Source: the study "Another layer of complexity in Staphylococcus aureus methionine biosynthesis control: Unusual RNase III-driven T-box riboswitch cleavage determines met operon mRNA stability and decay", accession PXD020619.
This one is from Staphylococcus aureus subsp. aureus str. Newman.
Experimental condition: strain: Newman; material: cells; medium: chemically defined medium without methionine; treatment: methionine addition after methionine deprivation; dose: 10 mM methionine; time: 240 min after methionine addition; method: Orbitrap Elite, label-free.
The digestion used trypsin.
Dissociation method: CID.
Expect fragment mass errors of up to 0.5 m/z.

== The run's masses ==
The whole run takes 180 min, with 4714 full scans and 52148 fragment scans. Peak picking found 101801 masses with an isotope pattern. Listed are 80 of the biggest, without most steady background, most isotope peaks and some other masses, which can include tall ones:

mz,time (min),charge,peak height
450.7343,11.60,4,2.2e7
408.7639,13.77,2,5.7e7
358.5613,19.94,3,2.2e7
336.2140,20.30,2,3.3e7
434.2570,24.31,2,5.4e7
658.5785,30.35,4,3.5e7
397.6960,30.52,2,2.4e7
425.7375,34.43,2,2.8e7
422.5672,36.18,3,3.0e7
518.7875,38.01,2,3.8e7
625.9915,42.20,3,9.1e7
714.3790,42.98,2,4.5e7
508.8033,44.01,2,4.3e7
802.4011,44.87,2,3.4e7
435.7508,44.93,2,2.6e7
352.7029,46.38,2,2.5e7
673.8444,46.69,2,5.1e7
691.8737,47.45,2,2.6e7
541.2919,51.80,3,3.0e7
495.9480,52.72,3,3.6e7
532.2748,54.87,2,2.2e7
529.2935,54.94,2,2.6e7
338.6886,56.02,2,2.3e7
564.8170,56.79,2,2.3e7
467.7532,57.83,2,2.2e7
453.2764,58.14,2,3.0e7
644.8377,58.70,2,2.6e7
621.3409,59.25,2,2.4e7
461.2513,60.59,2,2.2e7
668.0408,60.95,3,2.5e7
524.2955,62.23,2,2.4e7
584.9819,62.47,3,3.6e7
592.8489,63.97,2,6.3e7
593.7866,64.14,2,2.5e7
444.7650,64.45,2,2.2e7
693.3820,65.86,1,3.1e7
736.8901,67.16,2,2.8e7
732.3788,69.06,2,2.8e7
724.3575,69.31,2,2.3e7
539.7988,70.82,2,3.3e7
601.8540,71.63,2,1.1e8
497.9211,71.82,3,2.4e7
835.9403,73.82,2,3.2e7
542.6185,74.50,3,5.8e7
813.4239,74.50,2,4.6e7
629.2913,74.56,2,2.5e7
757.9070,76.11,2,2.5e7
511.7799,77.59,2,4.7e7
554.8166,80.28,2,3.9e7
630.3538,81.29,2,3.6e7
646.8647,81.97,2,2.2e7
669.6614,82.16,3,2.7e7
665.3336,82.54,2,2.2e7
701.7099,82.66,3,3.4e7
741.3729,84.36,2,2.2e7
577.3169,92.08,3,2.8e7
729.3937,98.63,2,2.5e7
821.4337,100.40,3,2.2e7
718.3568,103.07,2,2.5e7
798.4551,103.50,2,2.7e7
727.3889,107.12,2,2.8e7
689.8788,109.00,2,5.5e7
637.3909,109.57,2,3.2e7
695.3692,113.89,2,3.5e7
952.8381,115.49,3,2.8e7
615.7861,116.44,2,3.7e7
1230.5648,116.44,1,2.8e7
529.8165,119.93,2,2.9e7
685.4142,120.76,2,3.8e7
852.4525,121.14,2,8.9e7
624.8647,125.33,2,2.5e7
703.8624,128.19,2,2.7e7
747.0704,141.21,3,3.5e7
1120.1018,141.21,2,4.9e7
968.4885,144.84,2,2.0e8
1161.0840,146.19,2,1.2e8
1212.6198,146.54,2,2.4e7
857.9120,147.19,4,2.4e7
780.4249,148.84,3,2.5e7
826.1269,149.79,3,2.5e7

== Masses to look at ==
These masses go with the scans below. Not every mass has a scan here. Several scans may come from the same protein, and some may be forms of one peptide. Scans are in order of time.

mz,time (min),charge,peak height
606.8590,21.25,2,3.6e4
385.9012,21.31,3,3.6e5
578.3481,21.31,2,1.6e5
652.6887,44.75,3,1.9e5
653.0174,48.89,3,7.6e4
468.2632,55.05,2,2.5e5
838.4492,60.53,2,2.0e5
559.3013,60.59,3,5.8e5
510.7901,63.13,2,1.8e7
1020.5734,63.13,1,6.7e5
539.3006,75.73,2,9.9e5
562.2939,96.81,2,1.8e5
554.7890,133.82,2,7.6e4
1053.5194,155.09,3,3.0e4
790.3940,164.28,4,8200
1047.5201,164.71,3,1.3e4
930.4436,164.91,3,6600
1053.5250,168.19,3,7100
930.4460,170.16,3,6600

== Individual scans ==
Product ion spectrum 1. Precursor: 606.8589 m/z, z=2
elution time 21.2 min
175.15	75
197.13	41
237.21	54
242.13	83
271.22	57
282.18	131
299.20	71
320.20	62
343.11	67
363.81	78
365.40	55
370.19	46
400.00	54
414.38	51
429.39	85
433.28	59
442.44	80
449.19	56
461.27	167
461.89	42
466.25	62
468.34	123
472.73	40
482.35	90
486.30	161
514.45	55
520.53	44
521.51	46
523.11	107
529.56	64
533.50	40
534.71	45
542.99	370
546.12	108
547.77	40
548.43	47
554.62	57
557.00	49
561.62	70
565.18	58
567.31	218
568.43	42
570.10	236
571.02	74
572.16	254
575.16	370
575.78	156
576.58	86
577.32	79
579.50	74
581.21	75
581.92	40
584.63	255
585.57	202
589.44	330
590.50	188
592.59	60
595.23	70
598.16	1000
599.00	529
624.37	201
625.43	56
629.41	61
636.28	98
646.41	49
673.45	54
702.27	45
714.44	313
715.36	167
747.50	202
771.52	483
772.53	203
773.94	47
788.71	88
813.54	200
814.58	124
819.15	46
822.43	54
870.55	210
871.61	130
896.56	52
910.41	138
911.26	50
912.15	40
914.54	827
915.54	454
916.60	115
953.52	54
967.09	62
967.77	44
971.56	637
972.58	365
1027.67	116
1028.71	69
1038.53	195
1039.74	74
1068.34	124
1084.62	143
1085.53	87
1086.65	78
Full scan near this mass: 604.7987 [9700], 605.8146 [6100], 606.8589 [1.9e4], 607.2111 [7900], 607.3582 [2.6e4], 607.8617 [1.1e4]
Putative peptide: no peptide assigned

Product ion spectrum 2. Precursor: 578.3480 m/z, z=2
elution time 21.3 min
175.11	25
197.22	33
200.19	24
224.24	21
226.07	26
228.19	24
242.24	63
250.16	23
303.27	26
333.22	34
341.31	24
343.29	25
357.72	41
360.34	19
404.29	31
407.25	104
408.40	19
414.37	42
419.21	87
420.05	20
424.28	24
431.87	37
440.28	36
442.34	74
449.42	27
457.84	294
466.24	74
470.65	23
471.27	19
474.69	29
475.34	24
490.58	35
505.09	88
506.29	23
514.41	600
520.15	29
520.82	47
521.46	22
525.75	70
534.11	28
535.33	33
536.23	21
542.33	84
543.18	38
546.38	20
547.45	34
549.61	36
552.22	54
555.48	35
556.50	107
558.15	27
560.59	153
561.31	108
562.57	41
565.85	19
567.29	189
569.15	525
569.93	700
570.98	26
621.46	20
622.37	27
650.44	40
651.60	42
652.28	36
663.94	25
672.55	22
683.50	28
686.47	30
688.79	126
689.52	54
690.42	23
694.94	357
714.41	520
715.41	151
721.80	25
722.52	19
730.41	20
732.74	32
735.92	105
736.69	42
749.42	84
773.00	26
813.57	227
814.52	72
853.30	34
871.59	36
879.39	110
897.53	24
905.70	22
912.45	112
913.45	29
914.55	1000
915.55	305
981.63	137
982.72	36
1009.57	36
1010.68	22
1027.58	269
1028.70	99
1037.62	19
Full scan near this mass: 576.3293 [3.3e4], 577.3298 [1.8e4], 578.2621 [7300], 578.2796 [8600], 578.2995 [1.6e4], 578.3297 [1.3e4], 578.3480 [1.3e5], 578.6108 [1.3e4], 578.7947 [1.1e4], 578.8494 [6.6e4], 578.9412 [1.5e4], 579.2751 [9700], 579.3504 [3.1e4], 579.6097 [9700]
Putative peptide: KITVFTYKR - confident
Ion assignments: y7 914.55, y8^2 514.41, precursor-H2O^2 569.15, y5 714.41, y7 M+1 915.55, y7^2 457.84, y8 1027.58, y6 813.57, y4 567.29, y5 M+1 715.41, b8 981.63, y6^2 407.25, y8 M+1 1028.70, y3 466.24, b4 442.34, y6 M+1 814.52, b2 242.24, a4 414.37, b8 M+1 982.72, y8-H2O 1009.57, y2 303.27, y1 175.11, b3 343.29, b4-H2O 424.28, y7-NH3 897.53, b2-H2O 224.24

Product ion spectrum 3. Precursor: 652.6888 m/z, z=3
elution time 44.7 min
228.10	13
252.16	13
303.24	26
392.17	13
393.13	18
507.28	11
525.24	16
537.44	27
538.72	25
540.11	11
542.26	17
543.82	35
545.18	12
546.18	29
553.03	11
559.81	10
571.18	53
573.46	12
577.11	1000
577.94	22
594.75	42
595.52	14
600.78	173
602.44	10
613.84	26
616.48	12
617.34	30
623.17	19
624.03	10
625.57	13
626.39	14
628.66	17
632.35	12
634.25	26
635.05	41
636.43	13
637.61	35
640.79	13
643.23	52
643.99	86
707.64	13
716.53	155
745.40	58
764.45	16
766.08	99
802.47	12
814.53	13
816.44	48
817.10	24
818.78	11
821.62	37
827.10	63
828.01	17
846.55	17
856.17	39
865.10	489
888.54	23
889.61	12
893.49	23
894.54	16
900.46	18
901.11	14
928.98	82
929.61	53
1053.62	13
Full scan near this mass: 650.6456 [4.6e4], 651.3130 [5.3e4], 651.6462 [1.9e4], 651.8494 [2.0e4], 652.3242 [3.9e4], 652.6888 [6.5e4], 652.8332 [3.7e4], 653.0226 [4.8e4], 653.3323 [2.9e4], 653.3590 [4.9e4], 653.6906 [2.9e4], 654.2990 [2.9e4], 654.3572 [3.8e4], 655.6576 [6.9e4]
Putative peptide: VGAPTVEGATVTATVNKQGR - confident
Ion assignments: y17^3 577.11, y17^2 865.10, y18^3 600.78, y14^2 716.53, y15^2 766.08, y19^2 928.98, y16^2 816.44, y10^2 537.44

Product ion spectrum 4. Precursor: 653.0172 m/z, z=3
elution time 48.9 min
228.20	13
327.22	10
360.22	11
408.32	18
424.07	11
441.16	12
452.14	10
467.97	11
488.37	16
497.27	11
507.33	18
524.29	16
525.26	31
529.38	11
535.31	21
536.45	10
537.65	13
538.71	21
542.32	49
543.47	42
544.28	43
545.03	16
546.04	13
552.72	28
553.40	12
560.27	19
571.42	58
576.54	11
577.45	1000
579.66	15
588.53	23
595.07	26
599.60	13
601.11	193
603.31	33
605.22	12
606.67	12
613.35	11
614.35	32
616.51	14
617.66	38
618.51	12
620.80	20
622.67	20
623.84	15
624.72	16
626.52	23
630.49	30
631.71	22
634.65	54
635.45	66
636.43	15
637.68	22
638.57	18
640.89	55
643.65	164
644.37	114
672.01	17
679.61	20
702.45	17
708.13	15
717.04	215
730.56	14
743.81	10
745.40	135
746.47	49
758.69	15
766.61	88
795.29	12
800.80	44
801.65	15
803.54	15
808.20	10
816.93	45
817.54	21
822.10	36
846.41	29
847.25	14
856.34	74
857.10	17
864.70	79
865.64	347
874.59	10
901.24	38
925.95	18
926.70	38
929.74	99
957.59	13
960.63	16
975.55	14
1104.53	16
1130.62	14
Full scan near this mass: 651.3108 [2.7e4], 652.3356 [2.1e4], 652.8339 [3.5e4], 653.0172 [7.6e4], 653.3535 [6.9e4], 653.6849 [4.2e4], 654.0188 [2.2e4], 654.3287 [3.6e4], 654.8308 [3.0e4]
Compared with scan 3, the neutral mass is about 0.99 Da heavier. Shared peaks include that scan's y16^2, y17^3 and y18^3.
Putative peptide: VGAPTVEGATVTATVN(deam)KQGR - fairly confident; else VGAPTVEGATVTATVNKQ(deam)GR - doubtful
Ion assignments for the leading candidate: y17^3 577.45, y17^2 865.64, y14^2 717.04, y18^3 601.11, y13-H2O^2 or y13-NH3^2 643.65, y19^2 929.74, y15^2 766.61, b12^2 542.32, y16^2 816.93, y18^2 901.24, y5 603.31, b6 525.26, y11^2 588.53

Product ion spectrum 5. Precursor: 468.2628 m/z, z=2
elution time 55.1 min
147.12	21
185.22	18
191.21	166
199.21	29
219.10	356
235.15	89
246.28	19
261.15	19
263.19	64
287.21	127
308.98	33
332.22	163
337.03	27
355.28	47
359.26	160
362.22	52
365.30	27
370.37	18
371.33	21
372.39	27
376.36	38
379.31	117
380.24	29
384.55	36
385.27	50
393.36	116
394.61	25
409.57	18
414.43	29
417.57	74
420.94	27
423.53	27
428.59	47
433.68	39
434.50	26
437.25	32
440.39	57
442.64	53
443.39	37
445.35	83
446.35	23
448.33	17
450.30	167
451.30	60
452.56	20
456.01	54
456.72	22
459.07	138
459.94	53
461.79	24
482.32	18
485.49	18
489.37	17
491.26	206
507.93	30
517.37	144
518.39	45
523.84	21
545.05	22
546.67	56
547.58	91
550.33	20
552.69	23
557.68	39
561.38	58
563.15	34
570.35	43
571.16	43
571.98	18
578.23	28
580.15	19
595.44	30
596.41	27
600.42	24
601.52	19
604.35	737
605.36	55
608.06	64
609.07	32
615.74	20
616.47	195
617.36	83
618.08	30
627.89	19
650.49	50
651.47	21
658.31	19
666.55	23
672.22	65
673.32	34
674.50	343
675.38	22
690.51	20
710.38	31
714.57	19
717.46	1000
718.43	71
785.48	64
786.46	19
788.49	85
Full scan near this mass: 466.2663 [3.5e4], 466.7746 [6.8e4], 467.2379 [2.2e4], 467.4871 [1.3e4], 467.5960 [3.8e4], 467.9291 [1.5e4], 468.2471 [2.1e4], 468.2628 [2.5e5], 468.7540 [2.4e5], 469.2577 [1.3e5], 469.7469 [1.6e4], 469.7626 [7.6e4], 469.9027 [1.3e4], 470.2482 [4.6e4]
Putative peptide: FAIIETGGK - confident
Ion assignments: y7 717.46, y6 604.35, b2 219.10, y5 491.26, a2 191.21, b3 332.22, y7^2 359.26, y8 788.49, b4 445.35, y7 M+1 718.43, y6 M+1 605.36, y4 362.22, b4 M+1 446.35, y1 147.12, y3 261.15

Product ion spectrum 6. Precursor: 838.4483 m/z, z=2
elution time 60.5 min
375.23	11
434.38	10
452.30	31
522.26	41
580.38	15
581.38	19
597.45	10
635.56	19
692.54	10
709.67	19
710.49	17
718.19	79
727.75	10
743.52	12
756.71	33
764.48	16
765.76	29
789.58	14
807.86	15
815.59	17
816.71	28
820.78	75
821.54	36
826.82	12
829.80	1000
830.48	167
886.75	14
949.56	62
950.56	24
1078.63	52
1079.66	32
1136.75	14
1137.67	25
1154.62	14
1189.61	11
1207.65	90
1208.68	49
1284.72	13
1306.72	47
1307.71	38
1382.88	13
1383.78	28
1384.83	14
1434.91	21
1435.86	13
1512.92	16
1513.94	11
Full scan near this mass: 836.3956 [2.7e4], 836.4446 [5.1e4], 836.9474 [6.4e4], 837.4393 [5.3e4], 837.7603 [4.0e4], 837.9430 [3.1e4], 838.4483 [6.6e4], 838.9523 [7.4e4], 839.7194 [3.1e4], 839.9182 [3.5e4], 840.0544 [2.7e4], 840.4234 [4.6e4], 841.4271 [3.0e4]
Putative peptide: QIKVEEGQEIFVEK - confident
Ion assignments: precursor-H2O^2 829.80, y10 1207.65, y12^2 718.19, y8 949.56, y9 1078.63, y10 M+1 1208.68, y11 1306.72, y4 522.26, y11 M+1 1307.71, y9 M+1 1079.66, b4-NH3 452.30, b12-NH3 1383.78, b10-NH3 1137.67, y8 M+1 950.56, y12 1434.91, y6 764.48, b10 1154.62, b12-NH3 M+1 1384.83, y12 M+1 1435.86, y3 375.23

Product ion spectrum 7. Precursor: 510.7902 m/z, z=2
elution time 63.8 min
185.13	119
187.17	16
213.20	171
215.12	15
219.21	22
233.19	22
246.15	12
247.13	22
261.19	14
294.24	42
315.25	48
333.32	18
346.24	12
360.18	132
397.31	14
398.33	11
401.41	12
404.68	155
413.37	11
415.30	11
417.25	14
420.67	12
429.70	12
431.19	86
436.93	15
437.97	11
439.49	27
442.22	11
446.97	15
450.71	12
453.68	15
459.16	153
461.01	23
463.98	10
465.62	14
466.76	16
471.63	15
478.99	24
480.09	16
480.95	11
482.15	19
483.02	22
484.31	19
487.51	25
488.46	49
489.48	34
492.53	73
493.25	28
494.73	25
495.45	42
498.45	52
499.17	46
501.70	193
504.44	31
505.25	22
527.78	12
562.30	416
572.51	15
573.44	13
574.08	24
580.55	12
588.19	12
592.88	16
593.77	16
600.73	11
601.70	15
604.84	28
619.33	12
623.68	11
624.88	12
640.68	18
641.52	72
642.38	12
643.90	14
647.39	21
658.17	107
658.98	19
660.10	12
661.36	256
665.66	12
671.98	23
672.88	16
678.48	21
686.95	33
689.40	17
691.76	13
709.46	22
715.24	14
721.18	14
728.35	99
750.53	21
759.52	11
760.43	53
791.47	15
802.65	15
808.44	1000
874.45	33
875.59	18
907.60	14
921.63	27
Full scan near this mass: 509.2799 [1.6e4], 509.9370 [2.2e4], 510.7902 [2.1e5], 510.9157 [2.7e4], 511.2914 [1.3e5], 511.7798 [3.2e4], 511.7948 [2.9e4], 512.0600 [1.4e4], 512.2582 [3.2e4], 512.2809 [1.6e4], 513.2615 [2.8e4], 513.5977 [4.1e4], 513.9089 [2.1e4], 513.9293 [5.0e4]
Putative peptide: VLFVGGDSVK - confident
Ion assignments: y8 808.44, y6 562.30, y7 661.36, precursor-H2O^2 501.70, b2 213.20, y8^2 404.68, b4 459.16, b3 360.18, a2 185.13, y4-NH3 431.19, b5-H2O 498.45, y3-H2O 315.25, b9 874.45, y9 921.63, b9 M+1 875.59

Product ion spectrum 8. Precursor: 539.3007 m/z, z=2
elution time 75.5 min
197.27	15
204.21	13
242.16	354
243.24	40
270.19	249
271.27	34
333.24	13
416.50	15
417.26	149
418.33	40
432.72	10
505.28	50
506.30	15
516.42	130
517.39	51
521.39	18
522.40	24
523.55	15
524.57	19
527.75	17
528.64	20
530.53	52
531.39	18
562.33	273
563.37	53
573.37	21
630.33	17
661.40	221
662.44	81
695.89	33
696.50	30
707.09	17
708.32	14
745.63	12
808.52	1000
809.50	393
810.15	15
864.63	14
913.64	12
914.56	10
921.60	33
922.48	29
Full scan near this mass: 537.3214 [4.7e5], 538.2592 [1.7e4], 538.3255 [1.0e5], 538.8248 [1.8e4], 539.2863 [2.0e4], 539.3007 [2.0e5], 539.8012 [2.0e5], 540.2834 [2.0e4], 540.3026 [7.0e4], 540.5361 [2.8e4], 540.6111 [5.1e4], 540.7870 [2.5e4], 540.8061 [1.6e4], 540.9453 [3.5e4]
Compared with scan 7, this peptide measures about 57.02 Da heavier. Recurring here: that scan's y6, y7, y8 and y9. Moved by the same mass: that scan's b2 to 270.19, b3 to 417.26, b4 to 516.42.
Putative peptide: (cam)-VLFVGGDSVK - fairly confident
Ion assignments: y8 808.52, y8 M+1 809.50, a2 242.16, y6 562.33, b2 270.19, y7 661.40, b3 417.26, b4 516.42, y7 M+1 662.44, y6 M+1 563.37, precursor-H2O^2 530.53, b4 M+1 517.39, y5 505.28, b3 M+1 418.33, y9 921.60, b5 573.37, y5 M+1 506.30, y3 333.24

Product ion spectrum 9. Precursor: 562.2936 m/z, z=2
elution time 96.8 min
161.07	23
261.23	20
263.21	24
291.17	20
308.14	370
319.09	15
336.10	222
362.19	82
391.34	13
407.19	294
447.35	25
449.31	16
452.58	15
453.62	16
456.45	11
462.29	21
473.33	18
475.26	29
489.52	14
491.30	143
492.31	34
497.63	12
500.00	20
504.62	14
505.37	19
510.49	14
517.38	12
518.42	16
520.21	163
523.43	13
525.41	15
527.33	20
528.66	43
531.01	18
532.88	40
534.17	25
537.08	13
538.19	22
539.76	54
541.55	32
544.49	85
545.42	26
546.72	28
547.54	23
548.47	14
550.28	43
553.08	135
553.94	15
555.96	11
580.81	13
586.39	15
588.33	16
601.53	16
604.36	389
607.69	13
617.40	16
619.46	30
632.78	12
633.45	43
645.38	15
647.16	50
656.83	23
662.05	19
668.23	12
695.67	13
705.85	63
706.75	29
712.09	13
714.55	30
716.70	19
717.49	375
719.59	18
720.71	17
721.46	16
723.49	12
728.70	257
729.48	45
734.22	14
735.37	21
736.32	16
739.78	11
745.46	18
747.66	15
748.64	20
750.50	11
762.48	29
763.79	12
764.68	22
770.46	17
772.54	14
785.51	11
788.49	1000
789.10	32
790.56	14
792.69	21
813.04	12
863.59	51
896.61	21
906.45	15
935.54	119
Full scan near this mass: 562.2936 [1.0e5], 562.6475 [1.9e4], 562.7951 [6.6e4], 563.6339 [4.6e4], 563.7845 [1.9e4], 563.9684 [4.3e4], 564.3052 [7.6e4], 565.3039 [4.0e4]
Compared with scan 5, this peptide measures about 188.06 Da heavier. The peaks in common include that scan's y3, y4, y5, y6, y7 and y8. Shifted by that mass: that scan's b2 to 407.19 (b3 here), b3 to 520.21 (b4 here), b4 to 633.45 (b5 here).
Putative peptide: (cam)-MFAIIETGGK - leaning; else M(cam)FAIIETGGK - doubtful
Ion assignments for the leading candidate: y8 788.49, y6 604.36, y7 717.49, a2 308.14, b3 407.19, b2 336.10, b4 520.21, y5 491.30, precursor-H2O^2 553.08, y9 935.54, y4 362.19, b7 863.59, b5 633.45, b6 762.48, a1 161.07, y3 261.23

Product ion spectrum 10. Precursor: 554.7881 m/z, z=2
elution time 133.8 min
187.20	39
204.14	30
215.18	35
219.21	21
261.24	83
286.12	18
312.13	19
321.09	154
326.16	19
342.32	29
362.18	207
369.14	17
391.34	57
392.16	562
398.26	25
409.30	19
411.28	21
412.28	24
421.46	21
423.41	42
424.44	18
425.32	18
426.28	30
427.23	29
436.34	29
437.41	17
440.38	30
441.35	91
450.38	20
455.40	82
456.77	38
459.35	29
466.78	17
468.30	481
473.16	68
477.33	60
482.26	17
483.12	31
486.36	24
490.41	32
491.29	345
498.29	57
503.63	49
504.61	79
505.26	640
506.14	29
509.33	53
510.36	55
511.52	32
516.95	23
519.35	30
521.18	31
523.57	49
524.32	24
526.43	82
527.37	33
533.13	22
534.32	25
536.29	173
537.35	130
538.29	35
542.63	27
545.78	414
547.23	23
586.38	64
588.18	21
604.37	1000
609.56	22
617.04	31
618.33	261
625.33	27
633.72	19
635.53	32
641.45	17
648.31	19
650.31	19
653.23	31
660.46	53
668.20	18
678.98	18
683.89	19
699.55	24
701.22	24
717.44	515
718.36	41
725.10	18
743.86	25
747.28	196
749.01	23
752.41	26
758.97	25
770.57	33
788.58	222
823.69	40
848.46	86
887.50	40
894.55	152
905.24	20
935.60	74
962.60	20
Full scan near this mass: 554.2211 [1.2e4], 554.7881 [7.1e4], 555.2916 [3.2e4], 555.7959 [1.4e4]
Against scan 5, the neutral mass is about 173.05 Da heavier. Recurring here: that scan's y3, y4, y5, y6, y7 and y8. Moved by the same mass: scan 5's b2 to 392.16 (b3 here), b3 to 505.26 (b4 here), b4 to 618.33 (b5 here).
Putative peptide: (ac)-MFAIIETGGK - confident
Ion assignments: y6 604.37, b4 505.26, b3 392.16, y7 717.44, y9^2 468.30, precursor-H2O^2 545.78, y5 491.29, b5 618.33, y8 788.58, y4 362.18, b6 747.28, b2 321.09, b7 848.46, y3 261.24, y9 935.60, y6-H2O 586.38, a4 477.33, y7 M+1 718.36, b8-H2O 887.50, y2 204.14, b4 M+1 506.14

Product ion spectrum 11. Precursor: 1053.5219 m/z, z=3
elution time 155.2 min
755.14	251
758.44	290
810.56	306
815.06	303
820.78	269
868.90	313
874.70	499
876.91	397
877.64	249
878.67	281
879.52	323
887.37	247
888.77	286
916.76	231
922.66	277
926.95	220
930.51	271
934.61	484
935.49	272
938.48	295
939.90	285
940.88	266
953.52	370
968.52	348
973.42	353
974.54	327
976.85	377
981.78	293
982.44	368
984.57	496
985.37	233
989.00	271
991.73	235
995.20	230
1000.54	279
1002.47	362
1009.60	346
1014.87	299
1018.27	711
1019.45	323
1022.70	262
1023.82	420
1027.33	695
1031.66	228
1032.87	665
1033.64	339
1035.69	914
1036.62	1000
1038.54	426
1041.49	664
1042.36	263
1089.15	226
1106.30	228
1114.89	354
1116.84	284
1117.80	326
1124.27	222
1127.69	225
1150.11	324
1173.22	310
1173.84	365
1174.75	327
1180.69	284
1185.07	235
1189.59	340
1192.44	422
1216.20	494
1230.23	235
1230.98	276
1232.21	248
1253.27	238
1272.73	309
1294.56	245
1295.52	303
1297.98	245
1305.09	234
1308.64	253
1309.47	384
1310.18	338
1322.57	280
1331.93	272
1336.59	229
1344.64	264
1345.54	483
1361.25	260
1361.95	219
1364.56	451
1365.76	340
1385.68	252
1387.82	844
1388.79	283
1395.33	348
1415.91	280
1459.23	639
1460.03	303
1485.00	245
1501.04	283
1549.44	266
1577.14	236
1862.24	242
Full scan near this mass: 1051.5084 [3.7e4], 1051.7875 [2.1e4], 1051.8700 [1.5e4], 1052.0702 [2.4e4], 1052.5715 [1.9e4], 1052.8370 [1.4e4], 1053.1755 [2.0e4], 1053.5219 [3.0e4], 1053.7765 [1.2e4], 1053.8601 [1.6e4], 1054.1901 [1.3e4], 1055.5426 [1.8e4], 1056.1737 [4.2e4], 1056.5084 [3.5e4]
Putative peptide: QIKVEEGQEIFVEKLDVNEGDTFTFDK picked at isotope +1 - tentative; else QIKVEEGQ(deam)EIFVEKLDVNEGDTFTFDK - doubtful; else Q(deam)IKVEEGQEIFVEKLDVNEGDTFTFDK - doubtful
Ion assignments for the leading candidate: y12 1387.82, y21^2 1216.20, y23^2 1345.54, y10 1173.84, y17^2 1002.47, b19^2 1114.89, y10 M+1 1174.75, y15^2 879.52, y11 1272.73, y14^2 815.06, y6 758.44, y13 1501.04, y12 M+1 1388.79, y8 930.51, b14-H2O^2 820.78

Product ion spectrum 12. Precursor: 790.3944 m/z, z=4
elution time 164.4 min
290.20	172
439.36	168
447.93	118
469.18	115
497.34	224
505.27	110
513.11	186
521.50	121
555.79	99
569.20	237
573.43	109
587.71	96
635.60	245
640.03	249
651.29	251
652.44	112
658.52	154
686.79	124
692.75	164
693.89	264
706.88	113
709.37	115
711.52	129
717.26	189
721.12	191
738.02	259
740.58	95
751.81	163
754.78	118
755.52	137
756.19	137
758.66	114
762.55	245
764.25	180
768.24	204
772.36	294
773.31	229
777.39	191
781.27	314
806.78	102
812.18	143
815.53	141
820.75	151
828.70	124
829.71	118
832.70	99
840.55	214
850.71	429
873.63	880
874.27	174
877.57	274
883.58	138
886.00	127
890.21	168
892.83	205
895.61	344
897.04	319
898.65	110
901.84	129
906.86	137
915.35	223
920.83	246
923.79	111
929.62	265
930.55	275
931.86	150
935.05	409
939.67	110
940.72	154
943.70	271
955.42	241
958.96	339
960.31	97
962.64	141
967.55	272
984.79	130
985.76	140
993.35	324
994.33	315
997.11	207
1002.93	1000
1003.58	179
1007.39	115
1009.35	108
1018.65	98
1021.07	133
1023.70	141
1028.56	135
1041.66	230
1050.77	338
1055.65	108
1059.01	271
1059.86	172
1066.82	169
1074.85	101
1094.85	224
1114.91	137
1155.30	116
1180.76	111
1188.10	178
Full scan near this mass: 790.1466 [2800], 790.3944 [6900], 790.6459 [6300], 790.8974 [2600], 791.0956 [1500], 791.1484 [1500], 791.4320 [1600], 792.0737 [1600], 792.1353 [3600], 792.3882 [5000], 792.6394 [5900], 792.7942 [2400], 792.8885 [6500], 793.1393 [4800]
Putative peptide: QIKVEEGQEIFVEKLDVN(deam)EGDTFTFDK - tentative; else QIKVEEGQEIFVEKLDVNEGDTFTFDK picked at isotope +1 - doubtful
Ion assignments for the leading candidate: y17^2 1002.93, y7 873.63, b8-NH3 895.61, b18^2 1050.77, b17^2 993.35, y8 930.55, b16^2 943.70, y16^2 929.62, y20^2 1188.10, y14^2 815.53, y6 758.66

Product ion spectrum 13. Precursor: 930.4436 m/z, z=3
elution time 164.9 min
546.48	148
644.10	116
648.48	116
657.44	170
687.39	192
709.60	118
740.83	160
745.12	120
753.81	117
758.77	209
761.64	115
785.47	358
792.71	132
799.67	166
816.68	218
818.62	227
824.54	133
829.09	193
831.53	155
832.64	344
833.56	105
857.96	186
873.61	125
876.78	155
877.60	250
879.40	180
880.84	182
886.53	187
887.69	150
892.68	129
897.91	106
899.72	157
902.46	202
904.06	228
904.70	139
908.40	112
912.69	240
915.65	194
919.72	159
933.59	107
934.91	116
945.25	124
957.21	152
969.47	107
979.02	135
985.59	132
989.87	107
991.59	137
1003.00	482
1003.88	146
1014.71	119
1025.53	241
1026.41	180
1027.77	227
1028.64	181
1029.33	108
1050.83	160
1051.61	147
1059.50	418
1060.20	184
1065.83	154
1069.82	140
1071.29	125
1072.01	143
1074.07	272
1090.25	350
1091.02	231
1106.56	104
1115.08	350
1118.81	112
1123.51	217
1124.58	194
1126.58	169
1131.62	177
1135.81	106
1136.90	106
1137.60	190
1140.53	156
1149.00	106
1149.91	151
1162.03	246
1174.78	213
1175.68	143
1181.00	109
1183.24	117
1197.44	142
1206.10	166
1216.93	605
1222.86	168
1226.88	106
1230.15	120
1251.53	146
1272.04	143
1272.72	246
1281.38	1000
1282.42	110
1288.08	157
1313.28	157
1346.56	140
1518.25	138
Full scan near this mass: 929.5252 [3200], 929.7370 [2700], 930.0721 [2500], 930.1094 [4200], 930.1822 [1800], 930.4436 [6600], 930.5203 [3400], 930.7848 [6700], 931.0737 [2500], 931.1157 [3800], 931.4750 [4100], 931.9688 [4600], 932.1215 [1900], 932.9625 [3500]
Putative peptide: VEEGQEIFVEKLDVN(deam)EGDTFTFDK - tentative; else VEEGQ(deam)EIFVEKLDVNEGDTFTFDK - doubtful
Ion assignments for the leading candidate: y22^2 1281.38, y21^2 1216.93, y17^2 1003.00, y9 1059.50, b7 785.47, y10 1174.78, y5 657.44, y10 M+1 1175.68, y7 873.61

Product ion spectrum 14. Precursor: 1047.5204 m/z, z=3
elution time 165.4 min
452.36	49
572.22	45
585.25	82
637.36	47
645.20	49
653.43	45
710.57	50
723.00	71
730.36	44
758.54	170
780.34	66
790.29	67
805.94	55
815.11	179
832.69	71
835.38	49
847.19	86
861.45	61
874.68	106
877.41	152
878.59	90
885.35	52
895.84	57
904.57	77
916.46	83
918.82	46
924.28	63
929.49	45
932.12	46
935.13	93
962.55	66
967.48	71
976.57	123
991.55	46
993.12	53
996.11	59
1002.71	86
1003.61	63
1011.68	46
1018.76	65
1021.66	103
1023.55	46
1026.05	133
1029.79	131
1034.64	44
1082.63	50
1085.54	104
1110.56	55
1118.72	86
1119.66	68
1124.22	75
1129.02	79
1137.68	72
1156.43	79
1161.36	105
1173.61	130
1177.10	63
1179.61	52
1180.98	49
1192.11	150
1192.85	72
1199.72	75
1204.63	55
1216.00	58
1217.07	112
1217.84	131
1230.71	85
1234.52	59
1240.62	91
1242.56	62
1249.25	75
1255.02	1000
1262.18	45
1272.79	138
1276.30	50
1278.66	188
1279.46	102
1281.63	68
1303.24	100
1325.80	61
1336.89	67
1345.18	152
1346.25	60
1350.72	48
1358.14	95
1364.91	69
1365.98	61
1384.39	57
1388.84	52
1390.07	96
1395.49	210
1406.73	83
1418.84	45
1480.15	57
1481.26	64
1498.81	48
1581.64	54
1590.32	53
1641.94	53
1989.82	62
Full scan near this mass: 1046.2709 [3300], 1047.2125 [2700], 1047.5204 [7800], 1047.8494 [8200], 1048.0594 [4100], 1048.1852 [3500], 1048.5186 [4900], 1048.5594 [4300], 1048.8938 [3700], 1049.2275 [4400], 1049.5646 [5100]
Putative peptide: (pyro)-QIKVEEGQEIFVEKLDVNEGDTFTFDK - fairly confident
Ion assignments: y14^2 815.11, y6 758.54, b15^2 or b8-H2O 877.41, y23^2 1345.18, b21^2 1192.11, y11 1272.79, y10 1173.61, b24-H2O^2 or b24-NH3^2 1358.14, b16^2 935.13, y17^2 1002.71, b10 1137.68, b6 710.57, b4 452.36

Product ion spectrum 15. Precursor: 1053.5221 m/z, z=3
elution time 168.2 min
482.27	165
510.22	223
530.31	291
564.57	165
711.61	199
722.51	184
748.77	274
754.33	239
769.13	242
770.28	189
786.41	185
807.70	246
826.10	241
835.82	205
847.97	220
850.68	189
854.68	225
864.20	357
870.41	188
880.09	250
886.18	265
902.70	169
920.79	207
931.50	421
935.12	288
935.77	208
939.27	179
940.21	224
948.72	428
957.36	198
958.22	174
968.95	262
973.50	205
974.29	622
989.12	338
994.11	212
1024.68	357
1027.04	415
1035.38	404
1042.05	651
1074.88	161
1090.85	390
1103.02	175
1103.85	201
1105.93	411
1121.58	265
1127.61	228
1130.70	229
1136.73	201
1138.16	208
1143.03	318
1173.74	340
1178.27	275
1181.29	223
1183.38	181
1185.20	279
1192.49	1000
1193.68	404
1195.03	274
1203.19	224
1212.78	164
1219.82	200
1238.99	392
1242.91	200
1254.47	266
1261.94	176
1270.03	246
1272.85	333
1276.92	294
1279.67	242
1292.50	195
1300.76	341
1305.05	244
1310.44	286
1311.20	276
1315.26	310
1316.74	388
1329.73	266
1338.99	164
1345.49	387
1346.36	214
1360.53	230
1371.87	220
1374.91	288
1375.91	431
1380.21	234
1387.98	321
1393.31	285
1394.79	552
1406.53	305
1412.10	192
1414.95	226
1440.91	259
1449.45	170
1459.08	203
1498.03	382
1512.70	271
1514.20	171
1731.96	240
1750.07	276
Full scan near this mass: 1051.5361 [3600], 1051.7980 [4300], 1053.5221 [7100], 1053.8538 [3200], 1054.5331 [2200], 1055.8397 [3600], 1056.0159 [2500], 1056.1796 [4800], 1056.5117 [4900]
Putative peptide: QIKVEEGQEIFVEKLDVNEGDTFTFDK picked at isotope +1 - doubtful; else Q(deam)IKVEEGQEIFVEKLDVNEGDTFTFDK - doubtful
Ion assignments for the leading candidate: y24^2 1394.79, b19-H2O^2 1105.93, y23^2 1345.49, b9-NH3 1024.68, y10 1173.74, y11 1272.85, y12 1387.98, b15^2 886.18, y25^2 1459.08, b10-H2O 1136.73

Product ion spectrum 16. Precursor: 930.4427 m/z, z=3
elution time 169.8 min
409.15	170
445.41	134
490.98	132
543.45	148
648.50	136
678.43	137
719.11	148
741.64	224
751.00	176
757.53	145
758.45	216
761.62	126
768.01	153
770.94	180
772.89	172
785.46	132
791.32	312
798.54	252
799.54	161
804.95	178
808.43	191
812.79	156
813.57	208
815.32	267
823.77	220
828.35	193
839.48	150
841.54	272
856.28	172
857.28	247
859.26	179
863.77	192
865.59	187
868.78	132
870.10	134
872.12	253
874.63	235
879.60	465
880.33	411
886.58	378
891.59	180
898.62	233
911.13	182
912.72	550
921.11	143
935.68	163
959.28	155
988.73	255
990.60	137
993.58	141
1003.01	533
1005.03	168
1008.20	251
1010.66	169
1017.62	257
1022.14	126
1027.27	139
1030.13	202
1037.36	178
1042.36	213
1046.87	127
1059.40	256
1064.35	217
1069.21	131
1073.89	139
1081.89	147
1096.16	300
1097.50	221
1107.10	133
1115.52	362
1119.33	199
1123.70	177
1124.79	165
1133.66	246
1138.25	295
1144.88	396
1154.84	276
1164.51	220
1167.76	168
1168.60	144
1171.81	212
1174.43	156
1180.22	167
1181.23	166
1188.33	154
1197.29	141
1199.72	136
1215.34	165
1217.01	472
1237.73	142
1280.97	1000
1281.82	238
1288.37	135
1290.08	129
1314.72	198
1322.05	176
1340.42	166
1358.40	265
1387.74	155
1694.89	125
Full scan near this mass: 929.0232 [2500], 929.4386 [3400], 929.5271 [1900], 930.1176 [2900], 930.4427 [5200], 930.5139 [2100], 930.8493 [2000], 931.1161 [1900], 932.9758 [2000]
Against scan 14, the neutral mass is about 351.23 Da lighter. Shared peaks include scan 14's y6, y14^2 and y17^2.
Putative peptide: VEEGQEIFVEKLDVN(deam)EGDTFTFDK - fairly confident
Ion assignments: y22^2 1280.97, y17^2 1003.01, y21^2 1217.01, y15^2 879.60, y14^2 815.32, y9 1059.40, y6 758.45, b14^2 808.43, b23^2 1322.05, y3 409.15, y10 1174.43, b17^2 959.28, y20^2 1188.33, b7 785.46

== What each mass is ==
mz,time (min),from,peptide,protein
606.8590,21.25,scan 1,unlabelled,-
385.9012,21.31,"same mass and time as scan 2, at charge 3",KITVFTYKR,rplU
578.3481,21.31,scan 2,KITVFTYKR,rplU
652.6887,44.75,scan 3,VGAPTVEGATVTATVNKQGR,rplU
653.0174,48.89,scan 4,VGAPTVEGATVTATVN(deam)KQGR (site uncertain),rplU
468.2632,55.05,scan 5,FAIIETGGK,rplU
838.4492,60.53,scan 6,QIKVEEGQEIFVEK,rplU
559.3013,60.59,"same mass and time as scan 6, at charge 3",QIKVEEGQEIFVEK,rplU
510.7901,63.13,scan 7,VLFVGGDSVK,rplU
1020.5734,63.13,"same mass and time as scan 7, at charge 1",VLFVGGDSVK,rplU
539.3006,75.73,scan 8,(cam)-VLFVGGDSVK,rplU
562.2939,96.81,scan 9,(cam)-MFAIIETGGK (site uncertain),rplU
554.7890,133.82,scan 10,(ac)-MFAIIETGGK,rplU
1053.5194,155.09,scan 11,QIKVEEGQEIFVEKLDVNEGDTFTFDK picked at isotope +1 (only a guess),"rplU, if the peptide is right"
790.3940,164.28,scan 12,QIKVEEGQEIFVEKLDVN(deam)EGDTFTFDK (modification uncertain),rplU
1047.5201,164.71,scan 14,(pyro)-QIKVEEGQEIFVEKLDVNEGDTFTFDK,rplU
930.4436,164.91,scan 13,VEEGQEIFVEKLDVN(deam)EGDTFTFDK (uncertain),"rplU, if the peptide is right"
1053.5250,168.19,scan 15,QIKVEEGQEIFVEKLDVNEGDTFTFDK picked at isotope +1 (only a guess),"rplU, if the peptide is right"
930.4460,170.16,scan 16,VEEGQEIFVEKLDVN(deam)EGDTFTFDK,rplU

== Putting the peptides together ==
- Scans 2, 3, 4, 5, 6, 7, 8, 9, 10, 12, 14 and 16: 8 peptides of Large ribosomal subunit protein bL21 (rplU, A6QHI9). These scans cover residues 1-67 and 70-78 of its 102 residues. Scans 11, 13 and 15 may belong here too.